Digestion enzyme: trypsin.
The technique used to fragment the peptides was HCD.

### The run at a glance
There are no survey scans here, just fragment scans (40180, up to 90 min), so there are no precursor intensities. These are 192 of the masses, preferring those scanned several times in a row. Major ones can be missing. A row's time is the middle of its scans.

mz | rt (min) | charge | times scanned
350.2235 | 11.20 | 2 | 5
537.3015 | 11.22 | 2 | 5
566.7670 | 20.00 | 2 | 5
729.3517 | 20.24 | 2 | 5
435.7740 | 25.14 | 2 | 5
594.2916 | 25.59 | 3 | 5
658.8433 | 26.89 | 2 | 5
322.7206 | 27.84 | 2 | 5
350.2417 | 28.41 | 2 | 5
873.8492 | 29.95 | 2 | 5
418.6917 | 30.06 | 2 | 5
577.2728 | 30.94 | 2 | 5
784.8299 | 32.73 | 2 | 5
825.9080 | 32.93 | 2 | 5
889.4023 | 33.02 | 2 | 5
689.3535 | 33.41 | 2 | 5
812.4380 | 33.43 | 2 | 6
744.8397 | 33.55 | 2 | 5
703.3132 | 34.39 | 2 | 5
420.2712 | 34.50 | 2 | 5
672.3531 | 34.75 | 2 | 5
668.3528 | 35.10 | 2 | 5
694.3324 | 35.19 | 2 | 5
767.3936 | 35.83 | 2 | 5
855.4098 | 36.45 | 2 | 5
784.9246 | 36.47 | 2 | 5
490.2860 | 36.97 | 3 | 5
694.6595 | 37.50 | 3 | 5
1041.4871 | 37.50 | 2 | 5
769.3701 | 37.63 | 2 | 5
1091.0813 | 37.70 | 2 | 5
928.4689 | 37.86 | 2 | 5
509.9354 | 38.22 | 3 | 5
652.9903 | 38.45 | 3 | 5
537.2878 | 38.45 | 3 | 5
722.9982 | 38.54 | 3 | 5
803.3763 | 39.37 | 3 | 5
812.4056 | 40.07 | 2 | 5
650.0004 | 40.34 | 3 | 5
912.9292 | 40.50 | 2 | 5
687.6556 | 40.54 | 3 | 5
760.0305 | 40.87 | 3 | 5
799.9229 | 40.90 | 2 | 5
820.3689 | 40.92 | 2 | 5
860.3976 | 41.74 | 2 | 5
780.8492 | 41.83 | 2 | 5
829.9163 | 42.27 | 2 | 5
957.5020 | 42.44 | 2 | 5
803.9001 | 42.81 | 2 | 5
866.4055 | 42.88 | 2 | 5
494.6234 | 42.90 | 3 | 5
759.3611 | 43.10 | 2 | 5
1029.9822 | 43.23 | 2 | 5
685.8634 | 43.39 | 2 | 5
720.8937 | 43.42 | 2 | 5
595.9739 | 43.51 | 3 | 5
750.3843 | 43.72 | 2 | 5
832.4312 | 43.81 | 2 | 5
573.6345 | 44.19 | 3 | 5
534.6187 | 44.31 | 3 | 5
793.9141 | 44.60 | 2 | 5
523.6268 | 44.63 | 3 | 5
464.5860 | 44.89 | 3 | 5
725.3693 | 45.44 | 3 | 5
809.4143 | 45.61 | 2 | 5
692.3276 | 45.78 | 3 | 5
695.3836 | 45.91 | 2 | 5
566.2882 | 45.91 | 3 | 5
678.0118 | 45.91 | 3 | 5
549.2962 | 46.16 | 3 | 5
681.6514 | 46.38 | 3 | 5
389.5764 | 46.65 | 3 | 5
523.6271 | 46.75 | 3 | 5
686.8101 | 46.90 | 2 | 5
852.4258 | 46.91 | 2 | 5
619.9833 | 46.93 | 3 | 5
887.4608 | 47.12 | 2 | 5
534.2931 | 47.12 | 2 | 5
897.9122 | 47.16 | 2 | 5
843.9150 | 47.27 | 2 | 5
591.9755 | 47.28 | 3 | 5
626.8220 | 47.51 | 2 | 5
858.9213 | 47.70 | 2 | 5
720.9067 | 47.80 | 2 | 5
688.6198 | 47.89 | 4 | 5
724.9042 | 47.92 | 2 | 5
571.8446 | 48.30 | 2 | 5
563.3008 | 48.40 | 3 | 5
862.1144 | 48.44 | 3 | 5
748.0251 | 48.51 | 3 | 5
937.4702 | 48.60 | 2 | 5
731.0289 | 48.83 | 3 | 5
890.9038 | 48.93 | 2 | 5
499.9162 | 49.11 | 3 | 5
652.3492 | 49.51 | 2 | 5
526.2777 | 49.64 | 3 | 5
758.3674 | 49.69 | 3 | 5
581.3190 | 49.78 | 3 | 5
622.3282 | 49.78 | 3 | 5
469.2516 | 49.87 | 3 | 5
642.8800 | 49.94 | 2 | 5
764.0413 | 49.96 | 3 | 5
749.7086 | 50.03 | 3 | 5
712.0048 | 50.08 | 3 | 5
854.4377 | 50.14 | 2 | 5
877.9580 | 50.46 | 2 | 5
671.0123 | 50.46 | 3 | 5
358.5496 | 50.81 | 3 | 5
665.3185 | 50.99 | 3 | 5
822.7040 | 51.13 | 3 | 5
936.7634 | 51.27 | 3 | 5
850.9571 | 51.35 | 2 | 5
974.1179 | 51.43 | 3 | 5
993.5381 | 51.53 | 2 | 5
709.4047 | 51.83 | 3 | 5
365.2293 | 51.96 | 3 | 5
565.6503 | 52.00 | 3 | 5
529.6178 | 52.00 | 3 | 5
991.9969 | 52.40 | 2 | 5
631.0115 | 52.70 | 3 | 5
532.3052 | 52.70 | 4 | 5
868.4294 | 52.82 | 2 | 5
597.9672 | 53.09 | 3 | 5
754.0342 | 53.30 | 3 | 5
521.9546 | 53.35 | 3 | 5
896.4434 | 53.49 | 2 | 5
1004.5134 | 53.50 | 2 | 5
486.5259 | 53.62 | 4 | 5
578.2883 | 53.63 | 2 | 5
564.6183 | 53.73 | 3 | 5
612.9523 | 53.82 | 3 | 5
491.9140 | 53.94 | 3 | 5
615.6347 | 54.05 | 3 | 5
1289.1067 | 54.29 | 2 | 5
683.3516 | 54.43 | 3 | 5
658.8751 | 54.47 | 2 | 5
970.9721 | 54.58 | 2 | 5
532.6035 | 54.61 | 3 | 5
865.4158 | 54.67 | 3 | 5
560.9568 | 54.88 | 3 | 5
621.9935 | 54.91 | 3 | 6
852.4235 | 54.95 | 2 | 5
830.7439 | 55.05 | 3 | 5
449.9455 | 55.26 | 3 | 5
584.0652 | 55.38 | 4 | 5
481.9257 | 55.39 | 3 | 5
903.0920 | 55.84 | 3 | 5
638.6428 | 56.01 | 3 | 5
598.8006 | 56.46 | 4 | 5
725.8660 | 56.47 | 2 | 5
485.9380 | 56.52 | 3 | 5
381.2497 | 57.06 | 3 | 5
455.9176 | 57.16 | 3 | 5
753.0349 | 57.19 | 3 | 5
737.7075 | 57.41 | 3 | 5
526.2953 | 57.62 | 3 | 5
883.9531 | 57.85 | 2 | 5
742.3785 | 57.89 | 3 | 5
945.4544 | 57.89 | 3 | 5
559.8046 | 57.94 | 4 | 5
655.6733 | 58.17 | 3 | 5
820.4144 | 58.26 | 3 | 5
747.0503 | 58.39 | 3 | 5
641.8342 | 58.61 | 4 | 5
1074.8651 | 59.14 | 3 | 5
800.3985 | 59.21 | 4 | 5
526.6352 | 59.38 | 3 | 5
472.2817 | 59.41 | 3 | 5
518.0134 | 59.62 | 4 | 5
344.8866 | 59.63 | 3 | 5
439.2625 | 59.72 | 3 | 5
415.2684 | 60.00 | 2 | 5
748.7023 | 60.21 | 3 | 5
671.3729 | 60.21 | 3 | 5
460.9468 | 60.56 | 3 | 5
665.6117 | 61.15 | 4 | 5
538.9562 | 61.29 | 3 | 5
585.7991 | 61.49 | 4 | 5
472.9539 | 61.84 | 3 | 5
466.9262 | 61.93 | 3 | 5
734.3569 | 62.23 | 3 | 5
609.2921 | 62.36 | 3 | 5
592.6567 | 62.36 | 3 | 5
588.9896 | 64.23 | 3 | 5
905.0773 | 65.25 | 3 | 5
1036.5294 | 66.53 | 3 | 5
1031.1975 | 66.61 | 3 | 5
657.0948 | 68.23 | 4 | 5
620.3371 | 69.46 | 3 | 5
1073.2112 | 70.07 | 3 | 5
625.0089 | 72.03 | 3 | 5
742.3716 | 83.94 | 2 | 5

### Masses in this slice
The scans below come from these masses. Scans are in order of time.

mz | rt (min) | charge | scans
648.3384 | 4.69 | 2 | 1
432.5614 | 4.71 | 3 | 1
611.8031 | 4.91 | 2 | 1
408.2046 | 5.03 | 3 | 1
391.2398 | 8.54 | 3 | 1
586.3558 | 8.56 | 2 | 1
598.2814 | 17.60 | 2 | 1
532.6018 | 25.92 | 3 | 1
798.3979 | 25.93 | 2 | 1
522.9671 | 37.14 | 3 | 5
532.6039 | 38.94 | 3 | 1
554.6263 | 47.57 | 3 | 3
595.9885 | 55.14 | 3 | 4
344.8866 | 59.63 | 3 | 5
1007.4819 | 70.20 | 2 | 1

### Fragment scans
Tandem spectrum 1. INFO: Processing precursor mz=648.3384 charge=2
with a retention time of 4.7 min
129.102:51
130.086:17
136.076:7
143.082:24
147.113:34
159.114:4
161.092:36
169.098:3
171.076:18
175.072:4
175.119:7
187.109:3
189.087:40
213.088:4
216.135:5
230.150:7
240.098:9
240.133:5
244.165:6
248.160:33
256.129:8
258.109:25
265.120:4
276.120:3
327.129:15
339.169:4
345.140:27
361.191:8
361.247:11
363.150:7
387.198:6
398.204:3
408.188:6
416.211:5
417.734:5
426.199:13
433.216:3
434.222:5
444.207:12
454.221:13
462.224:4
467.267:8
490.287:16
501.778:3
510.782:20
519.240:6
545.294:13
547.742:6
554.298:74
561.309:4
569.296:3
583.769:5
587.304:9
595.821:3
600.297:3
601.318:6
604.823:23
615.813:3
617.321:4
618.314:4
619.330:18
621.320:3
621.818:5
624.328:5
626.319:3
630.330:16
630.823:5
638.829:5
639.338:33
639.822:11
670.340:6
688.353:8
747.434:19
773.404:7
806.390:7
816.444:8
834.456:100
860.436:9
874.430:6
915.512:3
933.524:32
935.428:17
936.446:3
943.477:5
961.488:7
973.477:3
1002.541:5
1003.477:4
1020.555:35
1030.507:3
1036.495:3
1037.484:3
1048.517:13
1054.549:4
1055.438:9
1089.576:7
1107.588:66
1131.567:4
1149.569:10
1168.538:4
Peak labels:
147.113,y1
248.160,y2
361.247,y3
490.287,y4
619.330,y5
747.434,y6
834.456,y7
417.734,y7^2+
933.524,y8
467.267,y8^2+
1020.555,y9
510.782,y9^2+
1107.588,y10
554.298,y10^2+
604.823,y11^2+
189.087,b2
276.120,b3
363.150,b4
462.224,b5
806.390,b8
935.428,b9
1048.517,b10
1149.569,b11
129.102,y1-18
130.086,y1-17
230.150,y2-18
601.318,y5-18
816.444,y7-18
915.512,y8-18
1002.541,y9-18
501.778,y9-18^2+
1089.576,y10-18
545.294,y10-18^2+
595.821,y11-18^2+
171.076,b2-18
258.109,b3-18
345.140,b4-18
444.207,b5-18
1030.507,b10-18
1131.567,b11-18
161.092,a2
434.222,a5
639.338,parent-18^2+
639.822,parent-17^2+
159.114,int SV-28
169.098,int SV-18
175.072,int SS
187.109,int SV
216.135,int SK
Candidate: STSSVSKEELTK [99%]

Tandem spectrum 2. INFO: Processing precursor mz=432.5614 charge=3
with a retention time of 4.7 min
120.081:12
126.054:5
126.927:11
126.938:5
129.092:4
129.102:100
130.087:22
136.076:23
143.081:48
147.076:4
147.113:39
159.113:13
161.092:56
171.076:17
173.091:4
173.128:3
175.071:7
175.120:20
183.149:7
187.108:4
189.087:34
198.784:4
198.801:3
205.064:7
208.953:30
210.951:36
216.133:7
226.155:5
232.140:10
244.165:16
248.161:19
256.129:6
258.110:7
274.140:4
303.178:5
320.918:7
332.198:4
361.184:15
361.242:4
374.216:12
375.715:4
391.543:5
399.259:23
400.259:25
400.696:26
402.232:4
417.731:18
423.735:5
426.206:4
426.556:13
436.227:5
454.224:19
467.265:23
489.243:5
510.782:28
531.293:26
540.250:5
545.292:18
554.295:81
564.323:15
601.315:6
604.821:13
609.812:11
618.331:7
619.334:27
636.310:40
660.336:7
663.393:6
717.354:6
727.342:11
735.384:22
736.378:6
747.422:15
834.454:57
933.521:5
The same neutral mass as scan 1, at another charge and at about the same time. Recurring here: scan 1's y6, y7, y7^2+, y8, y8^2+, y9^2+, y10^2+ and y11^2+.
Peak labels:
147.113,y1
248.161,y2
361.242,y3
619.334,y5
747.422,y6
374.216,y6^2+
834.454,y7
417.731,y7^2+
933.521,y8
467.265,y8^2+
510.782,y9^2+
554.295,y10^2+
604.821,y11^2+
189.087,b2
129.102,y1-18
130.087,y1-17
601.315,y5-18
545.292,y10-18^2+
171.076,b2-18
258.110,b3-18
161.092,a2
426.556,parent-18^3+
147.076,int SS-28
159.113,int SV-28
175.071,int SS
187.108,int SV
216.133,int SK
256.129,int SSV-18
274.140,int SSV
402.232,int SVSK
Candidate: STSSVSKEELTK [99%]

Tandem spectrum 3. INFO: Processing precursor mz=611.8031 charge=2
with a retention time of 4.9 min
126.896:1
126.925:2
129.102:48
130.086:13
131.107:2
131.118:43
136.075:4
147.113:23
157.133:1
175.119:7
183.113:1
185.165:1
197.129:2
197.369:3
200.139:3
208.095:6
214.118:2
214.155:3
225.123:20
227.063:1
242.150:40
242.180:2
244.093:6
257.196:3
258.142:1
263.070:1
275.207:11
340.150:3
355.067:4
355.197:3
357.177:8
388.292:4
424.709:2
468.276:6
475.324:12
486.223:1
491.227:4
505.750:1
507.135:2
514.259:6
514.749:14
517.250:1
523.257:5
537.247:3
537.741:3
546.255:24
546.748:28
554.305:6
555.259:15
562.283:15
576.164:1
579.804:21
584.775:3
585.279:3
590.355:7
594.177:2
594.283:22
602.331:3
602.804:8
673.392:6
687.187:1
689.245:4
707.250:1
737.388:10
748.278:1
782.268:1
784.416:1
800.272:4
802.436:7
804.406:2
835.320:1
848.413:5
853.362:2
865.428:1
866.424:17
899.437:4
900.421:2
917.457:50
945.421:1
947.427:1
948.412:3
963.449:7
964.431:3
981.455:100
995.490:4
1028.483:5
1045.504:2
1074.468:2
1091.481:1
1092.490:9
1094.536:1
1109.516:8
Peak labels:
147.113,y1
275.207,y2
388.292,y3
475.324,y4
590.355,y5
737.388,y6
866.424,y7
981.455,y8
491.227,y8^2+
1109.516,y9
555.259,y9^2+
242.150,b2
357.177,b3
486.223,b4
748.278,b6
835.320,b7
948.412,b8
129.102,y1-18
130.086,y1-17
257.196,y2-18
673.392,y6-64
802.436,y7-64
848.413,y7-18
424.709,y7-18^2+
917.457,y8-64
963.449,y8-18
964.431,y8-17
1092.490,y9-17
546.255,y9-18^2+
546.748,y9-17^2+
225.123,b2-17
340.150,b3-17
214.155,a2
579.804,parent-64^2+
602.804,parent-18^2+
244.093,int QD
263.070,int M[+15.9949]D
Candidate: LQDEM[+15.9949]DSLKK [99%]

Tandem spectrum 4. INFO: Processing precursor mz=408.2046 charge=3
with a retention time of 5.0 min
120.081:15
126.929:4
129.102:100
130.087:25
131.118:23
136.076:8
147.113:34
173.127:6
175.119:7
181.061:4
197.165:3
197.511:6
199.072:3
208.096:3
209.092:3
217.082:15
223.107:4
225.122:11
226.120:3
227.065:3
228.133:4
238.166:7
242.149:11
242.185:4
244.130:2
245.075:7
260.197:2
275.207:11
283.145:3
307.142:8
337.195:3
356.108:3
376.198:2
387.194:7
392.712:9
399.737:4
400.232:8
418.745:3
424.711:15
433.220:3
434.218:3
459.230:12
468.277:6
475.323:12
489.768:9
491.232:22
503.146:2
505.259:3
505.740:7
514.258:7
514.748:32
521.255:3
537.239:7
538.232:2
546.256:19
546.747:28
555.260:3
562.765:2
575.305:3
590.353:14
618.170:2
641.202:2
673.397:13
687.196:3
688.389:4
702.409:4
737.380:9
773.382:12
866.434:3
The same neutral mass as scan 3, in a different charge state and at about the same time. Shared peaks include scan 3's y1, y2, y4, y5, y6, y7, y8^2+ and y9^2+.
Peak labels:
147.113,y1
275.207,y2
475.323,y4
238.166,y4^2+
590.353,y5
737.380,y6
866.434,y7
491.232,y8^2+
555.260,y9^2+
242.149,b2
129.102,y1-18
130.087,y1-17
424.711,y7-18^2+
459.230,y8-64^2+
546.256,y9-18^2+
546.747,y9-17^2+
225.122,b2-17
Candidate: LQDEM[+15.9949]DSLKK [99%]

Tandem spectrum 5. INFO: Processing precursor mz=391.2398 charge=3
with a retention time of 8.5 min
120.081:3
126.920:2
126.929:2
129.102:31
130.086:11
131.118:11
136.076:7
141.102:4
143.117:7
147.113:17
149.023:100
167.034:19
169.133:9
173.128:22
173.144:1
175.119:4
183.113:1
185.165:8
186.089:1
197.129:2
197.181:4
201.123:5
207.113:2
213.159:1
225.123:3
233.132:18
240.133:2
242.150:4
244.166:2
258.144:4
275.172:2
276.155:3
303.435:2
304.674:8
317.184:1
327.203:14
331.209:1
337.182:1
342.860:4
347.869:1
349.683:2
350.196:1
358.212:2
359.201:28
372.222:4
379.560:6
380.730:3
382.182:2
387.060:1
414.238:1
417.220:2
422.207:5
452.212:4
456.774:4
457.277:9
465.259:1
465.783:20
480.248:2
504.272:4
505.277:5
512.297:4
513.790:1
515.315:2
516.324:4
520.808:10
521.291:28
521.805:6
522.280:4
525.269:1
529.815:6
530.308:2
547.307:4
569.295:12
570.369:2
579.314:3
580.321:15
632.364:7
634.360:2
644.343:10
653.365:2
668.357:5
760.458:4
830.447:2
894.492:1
Peak labels:
147.113,y1
276.155,y2
632.364,y5
760.458,y6
380.730,y6^2+
465.783,y8^2+
529.815,y9^2+
242.150,b2
129.102,y1-18
130.086,y1-17
258.144,y2-18
372.222,y6-17^2+
456.774,y8-18^2+
457.277,y8-17^2+
520.808,y9-18^2+
225.123,b2-17
414.238,int GLKD
Candidate: LQGLKDKIEK [98%]

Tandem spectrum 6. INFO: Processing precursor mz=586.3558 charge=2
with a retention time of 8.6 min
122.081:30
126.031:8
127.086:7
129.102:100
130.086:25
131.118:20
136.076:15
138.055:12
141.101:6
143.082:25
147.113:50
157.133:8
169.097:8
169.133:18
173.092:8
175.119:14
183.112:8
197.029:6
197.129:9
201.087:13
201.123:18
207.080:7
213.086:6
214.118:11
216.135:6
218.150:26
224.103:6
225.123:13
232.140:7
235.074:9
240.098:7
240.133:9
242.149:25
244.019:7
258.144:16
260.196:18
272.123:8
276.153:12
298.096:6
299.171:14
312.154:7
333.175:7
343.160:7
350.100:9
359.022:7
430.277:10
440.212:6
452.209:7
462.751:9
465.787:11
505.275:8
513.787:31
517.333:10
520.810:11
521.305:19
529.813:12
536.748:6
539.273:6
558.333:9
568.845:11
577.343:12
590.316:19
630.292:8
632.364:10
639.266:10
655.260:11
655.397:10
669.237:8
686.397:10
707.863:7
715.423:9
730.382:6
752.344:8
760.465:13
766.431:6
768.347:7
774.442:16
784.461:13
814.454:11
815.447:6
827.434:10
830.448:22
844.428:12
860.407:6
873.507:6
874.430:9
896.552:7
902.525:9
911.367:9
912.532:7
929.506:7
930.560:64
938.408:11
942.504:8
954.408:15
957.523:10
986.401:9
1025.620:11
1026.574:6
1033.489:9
The same neutral mass as scan 5, in a different charge state and at about the same time. Shared peaks include scan 5's b2, y1, y2, y5, y8^2+ and y9^2+.
Peak labels:
147.113,y1
276.153,y2
517.333,y4
632.364,y5
930.560,y8
465.787,y8^2+
529.813,y9^2+
242.149,b2
299.171,b3
896.552,b8
129.102,y1-18
130.086,y1-17
258.144,y2-18
520.810,y9-18^2+
521.305,y9-17^2+
225.123,b2-17
577.343,parent-18^2+
Candidate: LQGLKDKIEK [99%]

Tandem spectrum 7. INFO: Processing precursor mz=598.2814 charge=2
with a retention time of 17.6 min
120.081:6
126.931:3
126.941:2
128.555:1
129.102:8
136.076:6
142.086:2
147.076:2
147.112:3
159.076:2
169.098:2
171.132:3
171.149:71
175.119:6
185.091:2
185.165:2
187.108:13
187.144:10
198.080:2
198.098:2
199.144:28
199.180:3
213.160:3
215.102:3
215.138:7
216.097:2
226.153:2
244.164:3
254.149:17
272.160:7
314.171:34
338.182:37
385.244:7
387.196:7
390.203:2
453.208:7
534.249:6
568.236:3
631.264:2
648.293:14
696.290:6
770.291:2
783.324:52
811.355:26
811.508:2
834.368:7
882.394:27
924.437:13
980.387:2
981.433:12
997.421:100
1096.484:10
Peak labels:
175.119,y1
338.182,y2
453.208,y3
568.236,y4
696.290,y5
783.324,y6
882.394,y7
997.421,y8
1096.484,y9
199.144,b2
314.171,b3
980.387,y8-17
171.149,a2
169.098,int VS-18
187.108,int VS
215.102,int VD
216.097,int SQ
136.076,Imm-Y
Candidate: VVDVSQDDYR [99%]
Further peaks fit a co-eluting peptide: GTILYNGDNTK/2 at m/z 598.30, with y1 147.112, b2 159.076, b3 272.160, b4 385.244, y5 534.249, y6 648.293, y7 811.355, y8 924.437

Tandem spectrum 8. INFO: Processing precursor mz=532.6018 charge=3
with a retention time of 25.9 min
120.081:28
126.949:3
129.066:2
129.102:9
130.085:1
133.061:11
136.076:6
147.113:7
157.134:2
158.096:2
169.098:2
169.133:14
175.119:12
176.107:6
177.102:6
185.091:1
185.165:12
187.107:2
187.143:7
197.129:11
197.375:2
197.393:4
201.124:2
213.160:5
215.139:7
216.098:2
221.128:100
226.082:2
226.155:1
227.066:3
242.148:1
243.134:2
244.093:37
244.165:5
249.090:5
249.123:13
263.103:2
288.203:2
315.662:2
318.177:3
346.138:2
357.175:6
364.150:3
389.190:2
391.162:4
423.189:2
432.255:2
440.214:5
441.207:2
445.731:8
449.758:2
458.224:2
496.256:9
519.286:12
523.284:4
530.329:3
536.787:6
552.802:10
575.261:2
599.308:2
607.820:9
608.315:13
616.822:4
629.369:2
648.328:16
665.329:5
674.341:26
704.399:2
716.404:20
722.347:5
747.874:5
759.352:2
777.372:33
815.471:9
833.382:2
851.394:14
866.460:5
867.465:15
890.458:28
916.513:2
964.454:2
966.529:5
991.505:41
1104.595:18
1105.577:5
Peak labels:
175.119,y1
432.255,y3
519.286,y4
648.328,y5
777.372,y6
389.190,y6^2+
890.458,y7
445.731,y7^2+
991.505,y8
496.256,y8^2+
1104.595,y9
552.802,y9^2+
616.822,y10^2+
674.341,y11^2+
747.874,y12^2+
249.123,b2
364.150,b3
315.662,y5-18^2+
607.820,y10-18^2+
608.315,y10-17^2+
665.329,y11-18^2+
346.138,b3-18
221.128,a2
187.143,int LT-28
197.129,int LT-18
215.139,int LT
216.098,int DQ-28
242.148,int QL
243.134,int LE
244.093,int DQ
263.103,int FD
357.175,int DQL
391.162,int FDQ
458.224,int DQLT
120.081,Imm-F
Candidate: TFDQLTLEESKER [99%]
Further peaks fit a co-eluting peptide: M[+15.9949]TVSNNILR/2 at m/z 532.28, with b2 249.090, y2 288.203, y5 629.369, y6 716.404, y7 815.471, y8 916.513

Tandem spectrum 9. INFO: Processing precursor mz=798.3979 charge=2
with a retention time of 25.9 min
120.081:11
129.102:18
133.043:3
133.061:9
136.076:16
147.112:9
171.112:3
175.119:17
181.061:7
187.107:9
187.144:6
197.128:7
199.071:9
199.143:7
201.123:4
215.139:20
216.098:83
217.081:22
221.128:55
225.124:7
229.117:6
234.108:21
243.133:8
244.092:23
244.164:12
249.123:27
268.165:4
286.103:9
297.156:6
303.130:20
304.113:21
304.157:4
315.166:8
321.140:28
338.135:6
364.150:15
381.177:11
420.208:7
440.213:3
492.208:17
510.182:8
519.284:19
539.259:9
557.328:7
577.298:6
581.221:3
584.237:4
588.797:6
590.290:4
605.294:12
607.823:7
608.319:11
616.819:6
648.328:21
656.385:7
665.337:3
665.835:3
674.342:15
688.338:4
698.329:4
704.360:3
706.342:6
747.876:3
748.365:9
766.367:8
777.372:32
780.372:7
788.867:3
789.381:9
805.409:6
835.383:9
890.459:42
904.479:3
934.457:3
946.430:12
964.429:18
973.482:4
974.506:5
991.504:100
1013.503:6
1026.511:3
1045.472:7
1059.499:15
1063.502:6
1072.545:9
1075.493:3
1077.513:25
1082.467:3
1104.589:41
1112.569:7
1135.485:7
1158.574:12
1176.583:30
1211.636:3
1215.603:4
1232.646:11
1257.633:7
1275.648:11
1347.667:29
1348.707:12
Same neutral mass as scan 8, at another charge and at about the same time. Recurring here: that scan's y5, y6, y7, y8, y9, y10^2+, y11^2+ and y12^2+.
Peak labels:
175.119,y1
304.157,y2
519.284,y4
648.328,y5
777.372,y6
890.459,y7
991.504,y8
1104.589,y9
1232.646,y10
616.819,y10^2+
1347.667,y11
674.342,y11^2+
747.876,y12^2+
249.123,b2
364.150,b3
492.208,b4
605.294,b5
706.342,b6
1077.513,b9
973.482,y8-18
1215.603,y10-17
607.823,y10-18^2+
608.319,y10-17^2+
665.337,y11-18^2+
665.835,y11-17^2+
688.338,b6-18
1059.499,b9-18
221.128,a2
577.298,a5
789.381,parent-18^2+
187.144,int LT-28
197.128,int LT-18
199.071,int ES-18
215.139,int LT
216.098,int DQ-28
217.081,int ES
225.124,int LE-18
243.133,int LE
244.092,int DQ
120.081,Imm-F
Candidate: TFDQLTLEESKER [99%]

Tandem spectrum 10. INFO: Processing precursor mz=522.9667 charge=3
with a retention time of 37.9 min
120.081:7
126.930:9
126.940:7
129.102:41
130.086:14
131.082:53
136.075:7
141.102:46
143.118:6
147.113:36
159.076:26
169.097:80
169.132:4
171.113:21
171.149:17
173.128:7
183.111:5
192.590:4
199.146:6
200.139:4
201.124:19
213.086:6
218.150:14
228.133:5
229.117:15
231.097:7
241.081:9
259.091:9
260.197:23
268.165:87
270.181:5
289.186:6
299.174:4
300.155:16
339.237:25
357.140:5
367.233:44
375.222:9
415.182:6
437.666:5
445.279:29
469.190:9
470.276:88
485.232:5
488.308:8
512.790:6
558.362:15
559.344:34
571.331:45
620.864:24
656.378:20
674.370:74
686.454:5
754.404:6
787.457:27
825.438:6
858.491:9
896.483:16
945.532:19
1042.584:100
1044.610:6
Peak labels: no assignments
Candidate: no reliable match

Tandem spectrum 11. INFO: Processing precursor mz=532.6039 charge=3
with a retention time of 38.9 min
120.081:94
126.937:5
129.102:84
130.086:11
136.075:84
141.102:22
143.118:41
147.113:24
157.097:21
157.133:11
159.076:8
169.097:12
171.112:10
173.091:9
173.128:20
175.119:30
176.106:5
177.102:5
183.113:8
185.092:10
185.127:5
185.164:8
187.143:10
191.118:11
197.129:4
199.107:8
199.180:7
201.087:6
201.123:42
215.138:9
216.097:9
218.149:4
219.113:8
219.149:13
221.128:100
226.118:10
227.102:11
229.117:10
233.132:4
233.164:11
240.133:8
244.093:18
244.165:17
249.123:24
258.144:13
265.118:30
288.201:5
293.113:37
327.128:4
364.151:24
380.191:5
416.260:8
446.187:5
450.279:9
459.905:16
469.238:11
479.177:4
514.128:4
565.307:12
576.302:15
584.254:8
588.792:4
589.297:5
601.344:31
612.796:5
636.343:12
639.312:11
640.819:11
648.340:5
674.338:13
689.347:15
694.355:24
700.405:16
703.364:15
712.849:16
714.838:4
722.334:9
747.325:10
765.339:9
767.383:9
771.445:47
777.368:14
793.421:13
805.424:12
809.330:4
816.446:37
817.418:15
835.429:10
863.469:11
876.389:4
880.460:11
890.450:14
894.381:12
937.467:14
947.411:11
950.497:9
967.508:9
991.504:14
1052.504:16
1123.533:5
Same precursor as scan 8, but 13 min later. Recurring here: scan 8's b2, b3, y1, y5, y6, y7, y8 and y11^2+.
Peak labels:
175.119,y1
648.340,y5
777.368,y6
890.450,y7
991.504,y8
674.338,y11^2+
249.123,b2
364.151,b3
380.191,y6-18^2+
221.128,a2
120.081,Imm-F
Candidate: TFDQLTLEESKER [99%]

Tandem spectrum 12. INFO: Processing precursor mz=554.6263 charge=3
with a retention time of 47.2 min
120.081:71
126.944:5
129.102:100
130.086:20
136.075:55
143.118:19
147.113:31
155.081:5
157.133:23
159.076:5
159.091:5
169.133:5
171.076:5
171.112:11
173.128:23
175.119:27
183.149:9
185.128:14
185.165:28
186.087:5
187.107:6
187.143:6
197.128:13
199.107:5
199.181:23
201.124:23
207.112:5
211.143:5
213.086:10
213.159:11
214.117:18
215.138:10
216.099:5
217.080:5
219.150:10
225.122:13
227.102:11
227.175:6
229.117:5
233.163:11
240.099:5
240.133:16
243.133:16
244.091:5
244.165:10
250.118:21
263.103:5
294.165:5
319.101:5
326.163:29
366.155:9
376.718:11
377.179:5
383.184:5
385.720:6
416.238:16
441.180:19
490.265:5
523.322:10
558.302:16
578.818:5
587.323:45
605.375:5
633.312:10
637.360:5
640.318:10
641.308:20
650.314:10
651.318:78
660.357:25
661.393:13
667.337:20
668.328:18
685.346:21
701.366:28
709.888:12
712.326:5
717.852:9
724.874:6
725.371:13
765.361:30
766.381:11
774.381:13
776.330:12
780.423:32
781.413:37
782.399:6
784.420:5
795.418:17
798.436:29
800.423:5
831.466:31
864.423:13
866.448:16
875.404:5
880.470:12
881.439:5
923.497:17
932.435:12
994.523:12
Peak labels:
147.113,y1
441.180,y3
651.318,y5
326.163,y5^2+
765.361,y6
383.184,y6^2+
864.423,y7
685.346,b6
798.436,b7
129.102,y1-18
130.086,y1-17
490.265,y4-64
587.323,y5-64
294.165,y5-64^2+
701.366,y6-64
240.133,b2-17
120.081,b2-18^2+
667.337,b6-18
668.328,b6-17
780.423,b7-18
781.413,b7-17
880.470,b8-17
994.523,b9-17
Candidate: QKELEGIVNPIM[+15.9949]M[+15.9949]K [90%]

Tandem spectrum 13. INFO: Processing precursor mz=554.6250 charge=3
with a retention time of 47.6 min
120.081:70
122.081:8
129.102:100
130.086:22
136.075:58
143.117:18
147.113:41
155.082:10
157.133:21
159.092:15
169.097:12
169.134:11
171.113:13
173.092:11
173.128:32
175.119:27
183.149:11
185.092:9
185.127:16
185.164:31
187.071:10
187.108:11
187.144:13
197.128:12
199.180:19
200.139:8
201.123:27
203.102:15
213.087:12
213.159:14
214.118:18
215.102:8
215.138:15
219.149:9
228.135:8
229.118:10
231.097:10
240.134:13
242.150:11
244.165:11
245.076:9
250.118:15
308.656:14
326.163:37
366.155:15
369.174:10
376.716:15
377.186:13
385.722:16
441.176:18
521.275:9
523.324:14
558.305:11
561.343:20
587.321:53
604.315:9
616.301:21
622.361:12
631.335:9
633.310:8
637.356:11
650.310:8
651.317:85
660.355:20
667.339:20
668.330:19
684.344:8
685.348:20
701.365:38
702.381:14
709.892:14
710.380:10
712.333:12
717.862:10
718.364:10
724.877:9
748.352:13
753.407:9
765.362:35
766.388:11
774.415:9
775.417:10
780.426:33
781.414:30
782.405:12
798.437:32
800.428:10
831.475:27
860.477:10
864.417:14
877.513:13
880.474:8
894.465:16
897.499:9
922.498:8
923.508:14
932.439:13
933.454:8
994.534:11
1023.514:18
Same precursor as scan 12 and at about the same time. The peaks in common include scan 12's b6, b7, y1, y3, y5, y5^2+, y6 and y7.
Peak labels:
147.113,y1
441.176,y3
651.317,y5
326.163,y5^2+
765.362,y6
864.417,y7
685.348,b6
798.437,b7
897.499,b8
129.102,y1-18
130.086,y1-17
377.186,y3-64
587.321,y5-64
701.365,y6-64
800.428,y7-64
240.134,b2-17
120.081,b2-18^2+
369.174,b3-17
185.092,b3-17^2+
667.339,b6-18
668.330,b6-17
780.426,b7-18
781.414,b7-17
880.474,b8-17
994.534,b9-17
Candidate: QKELEGIVNPIM[+15.9949]M[+15.9949]K [90%]

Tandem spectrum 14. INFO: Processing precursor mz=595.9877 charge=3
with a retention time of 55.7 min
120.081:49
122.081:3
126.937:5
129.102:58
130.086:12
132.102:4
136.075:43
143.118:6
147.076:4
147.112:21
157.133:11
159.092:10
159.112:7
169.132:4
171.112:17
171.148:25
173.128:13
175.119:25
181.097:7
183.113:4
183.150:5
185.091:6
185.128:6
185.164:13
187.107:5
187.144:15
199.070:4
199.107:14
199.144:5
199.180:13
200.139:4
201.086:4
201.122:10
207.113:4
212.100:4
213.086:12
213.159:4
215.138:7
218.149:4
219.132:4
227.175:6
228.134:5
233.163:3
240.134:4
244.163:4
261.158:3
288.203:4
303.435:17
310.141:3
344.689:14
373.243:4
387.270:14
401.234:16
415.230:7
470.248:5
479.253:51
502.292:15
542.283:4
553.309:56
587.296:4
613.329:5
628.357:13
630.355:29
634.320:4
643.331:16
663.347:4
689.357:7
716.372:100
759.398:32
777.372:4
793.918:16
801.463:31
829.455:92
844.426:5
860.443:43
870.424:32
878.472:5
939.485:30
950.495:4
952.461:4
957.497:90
Peak labels:
175.119,y1
288.203,y2
387.270,y3
502.292,y4
630.355,y5
759.398,y6
860.443,y7
957.497,y8
479.253,y8^2+
185.128,b2
553.309,b5
716.372,b6
829.455,b7
415.230,b7^2+
613.329,y5-17
939.485,y8-18
470.248,y8-18^2+
634.320,b11-17^2+
157.133,a2
801.463,a7
171.112,int PT-28
181.097,int PT-18
185.091,int PD-28
185.164,int VL-28
199.107,int PT
213.086,int PD
213.159,int VL
136.075,Imm-Y
Candidate: LARPDYLPTEQDVLR [99%]

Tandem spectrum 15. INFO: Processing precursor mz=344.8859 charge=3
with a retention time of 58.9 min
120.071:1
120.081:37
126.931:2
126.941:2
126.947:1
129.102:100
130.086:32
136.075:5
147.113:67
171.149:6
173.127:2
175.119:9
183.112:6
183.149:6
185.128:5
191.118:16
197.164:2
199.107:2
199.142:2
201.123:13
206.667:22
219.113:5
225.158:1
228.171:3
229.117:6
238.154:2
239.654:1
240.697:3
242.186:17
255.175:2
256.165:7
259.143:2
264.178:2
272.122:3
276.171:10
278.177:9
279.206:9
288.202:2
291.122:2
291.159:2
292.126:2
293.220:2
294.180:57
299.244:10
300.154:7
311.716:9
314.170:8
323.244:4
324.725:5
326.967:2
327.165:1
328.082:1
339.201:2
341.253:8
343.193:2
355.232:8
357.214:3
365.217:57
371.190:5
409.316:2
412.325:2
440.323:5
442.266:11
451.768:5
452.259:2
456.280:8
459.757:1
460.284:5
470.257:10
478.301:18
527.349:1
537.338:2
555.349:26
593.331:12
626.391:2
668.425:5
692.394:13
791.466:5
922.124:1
Peak labels:
147.113,y1
294.180,y2
365.217,y3
183.112,y3^2+
478.301,y4
239.654,y4^2+
593.331,y5
692.394,y6
791.466,y7
460.284,y8^2+
242.186,b2
341.253,b3
440.323,b4
555.349,b5
278.177,b5^2+
668.425,b6
129.102,y1-18
130.086,y1-17
276.171,y2-18
451.768,y8-17^2+
225.158,b2-17
323.244,b3-18
537.338,b5-18
412.325,a4
171.149,int VV-28
185.128,int LA
191.118,int AF-28
199.142,int VV
201.123,int DL-28
219.113,int AF
228.171,int KV
229.117,int DL
300.154,int DLA
314.170,int VVD
442.266,int KVVD
120.081,Imm-F
Candidate: LKVVDLAFK [99%]

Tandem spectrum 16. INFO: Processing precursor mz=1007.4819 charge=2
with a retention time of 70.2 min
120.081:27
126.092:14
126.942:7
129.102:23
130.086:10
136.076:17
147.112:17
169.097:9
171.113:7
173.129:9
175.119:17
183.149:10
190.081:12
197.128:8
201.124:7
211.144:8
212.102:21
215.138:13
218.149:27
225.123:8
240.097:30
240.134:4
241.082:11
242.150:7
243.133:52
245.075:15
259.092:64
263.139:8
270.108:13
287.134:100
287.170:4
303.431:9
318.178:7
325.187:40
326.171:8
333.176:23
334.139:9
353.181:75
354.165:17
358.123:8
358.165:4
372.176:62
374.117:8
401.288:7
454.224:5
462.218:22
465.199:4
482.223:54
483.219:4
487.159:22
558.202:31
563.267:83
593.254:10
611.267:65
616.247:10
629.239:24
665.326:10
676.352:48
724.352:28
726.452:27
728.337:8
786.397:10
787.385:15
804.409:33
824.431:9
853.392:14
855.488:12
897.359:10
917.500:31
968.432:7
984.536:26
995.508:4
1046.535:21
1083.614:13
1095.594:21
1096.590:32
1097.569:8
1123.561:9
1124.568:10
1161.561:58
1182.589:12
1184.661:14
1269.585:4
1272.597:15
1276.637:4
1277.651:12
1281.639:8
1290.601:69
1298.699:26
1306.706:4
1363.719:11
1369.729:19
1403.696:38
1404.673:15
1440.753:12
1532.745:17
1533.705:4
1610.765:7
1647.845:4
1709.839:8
Peak labels:
147.112,y1
218.149,y2
333.176,y3
462.218,y4
563.267,y5
676.352,y6
804.409,y7
917.500,y8
1046.535,y9
1161.561,y10
1290.601,y11
1403.696,y12
240.097,b2
353.181,b3
482.223,b4
611.267,b5
724.352,b6
853.392,b7
129.102,y1-18
130.086,y1-17
201.124,y2-17
786.397,y7-18
787.385,y7-17
1272.597,y11-18
465.199,b4-17
593.254,b5-18
212.102,a2
325.187,a3
197.128,int IT-18
215.138,int IT
225.123,int IE-18
241.082,int EE-18
242.150,int QI
243.133,int IE
245.075,int ED
259.092,int EE
354.165,int IEE-18
372.176,int IEE
374.117,int EDE
Candidate: [-17.0265]-QQIEELEDELQITEDAK [99%]

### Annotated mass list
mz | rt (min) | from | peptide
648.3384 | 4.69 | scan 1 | STSSVSKEELTK
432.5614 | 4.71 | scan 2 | STSSVSKEELTK
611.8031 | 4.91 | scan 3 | LQDEM[+15.9949]DSLKK
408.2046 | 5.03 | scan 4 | LQDEM[+15.9949]DSLKK
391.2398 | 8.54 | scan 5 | LQGLKDKIEK
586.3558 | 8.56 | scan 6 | LQGLKDKIEK
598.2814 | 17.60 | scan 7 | VVDVSQDDYR
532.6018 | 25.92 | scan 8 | TFDQLTLEESKER
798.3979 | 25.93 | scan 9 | TFDQLTLEESKER
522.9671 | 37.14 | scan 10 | unassigned
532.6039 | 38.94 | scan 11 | TFDQLTLEESKER
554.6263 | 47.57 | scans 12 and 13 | QKELEGIVNPIM[+15.9949]M[+15.9949]K
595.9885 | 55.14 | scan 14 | LARPDYLPTEQDVLR
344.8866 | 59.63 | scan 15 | LKVVDLAFK
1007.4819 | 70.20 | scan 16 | [-17.0265]-QQIEELEDELQITEDAK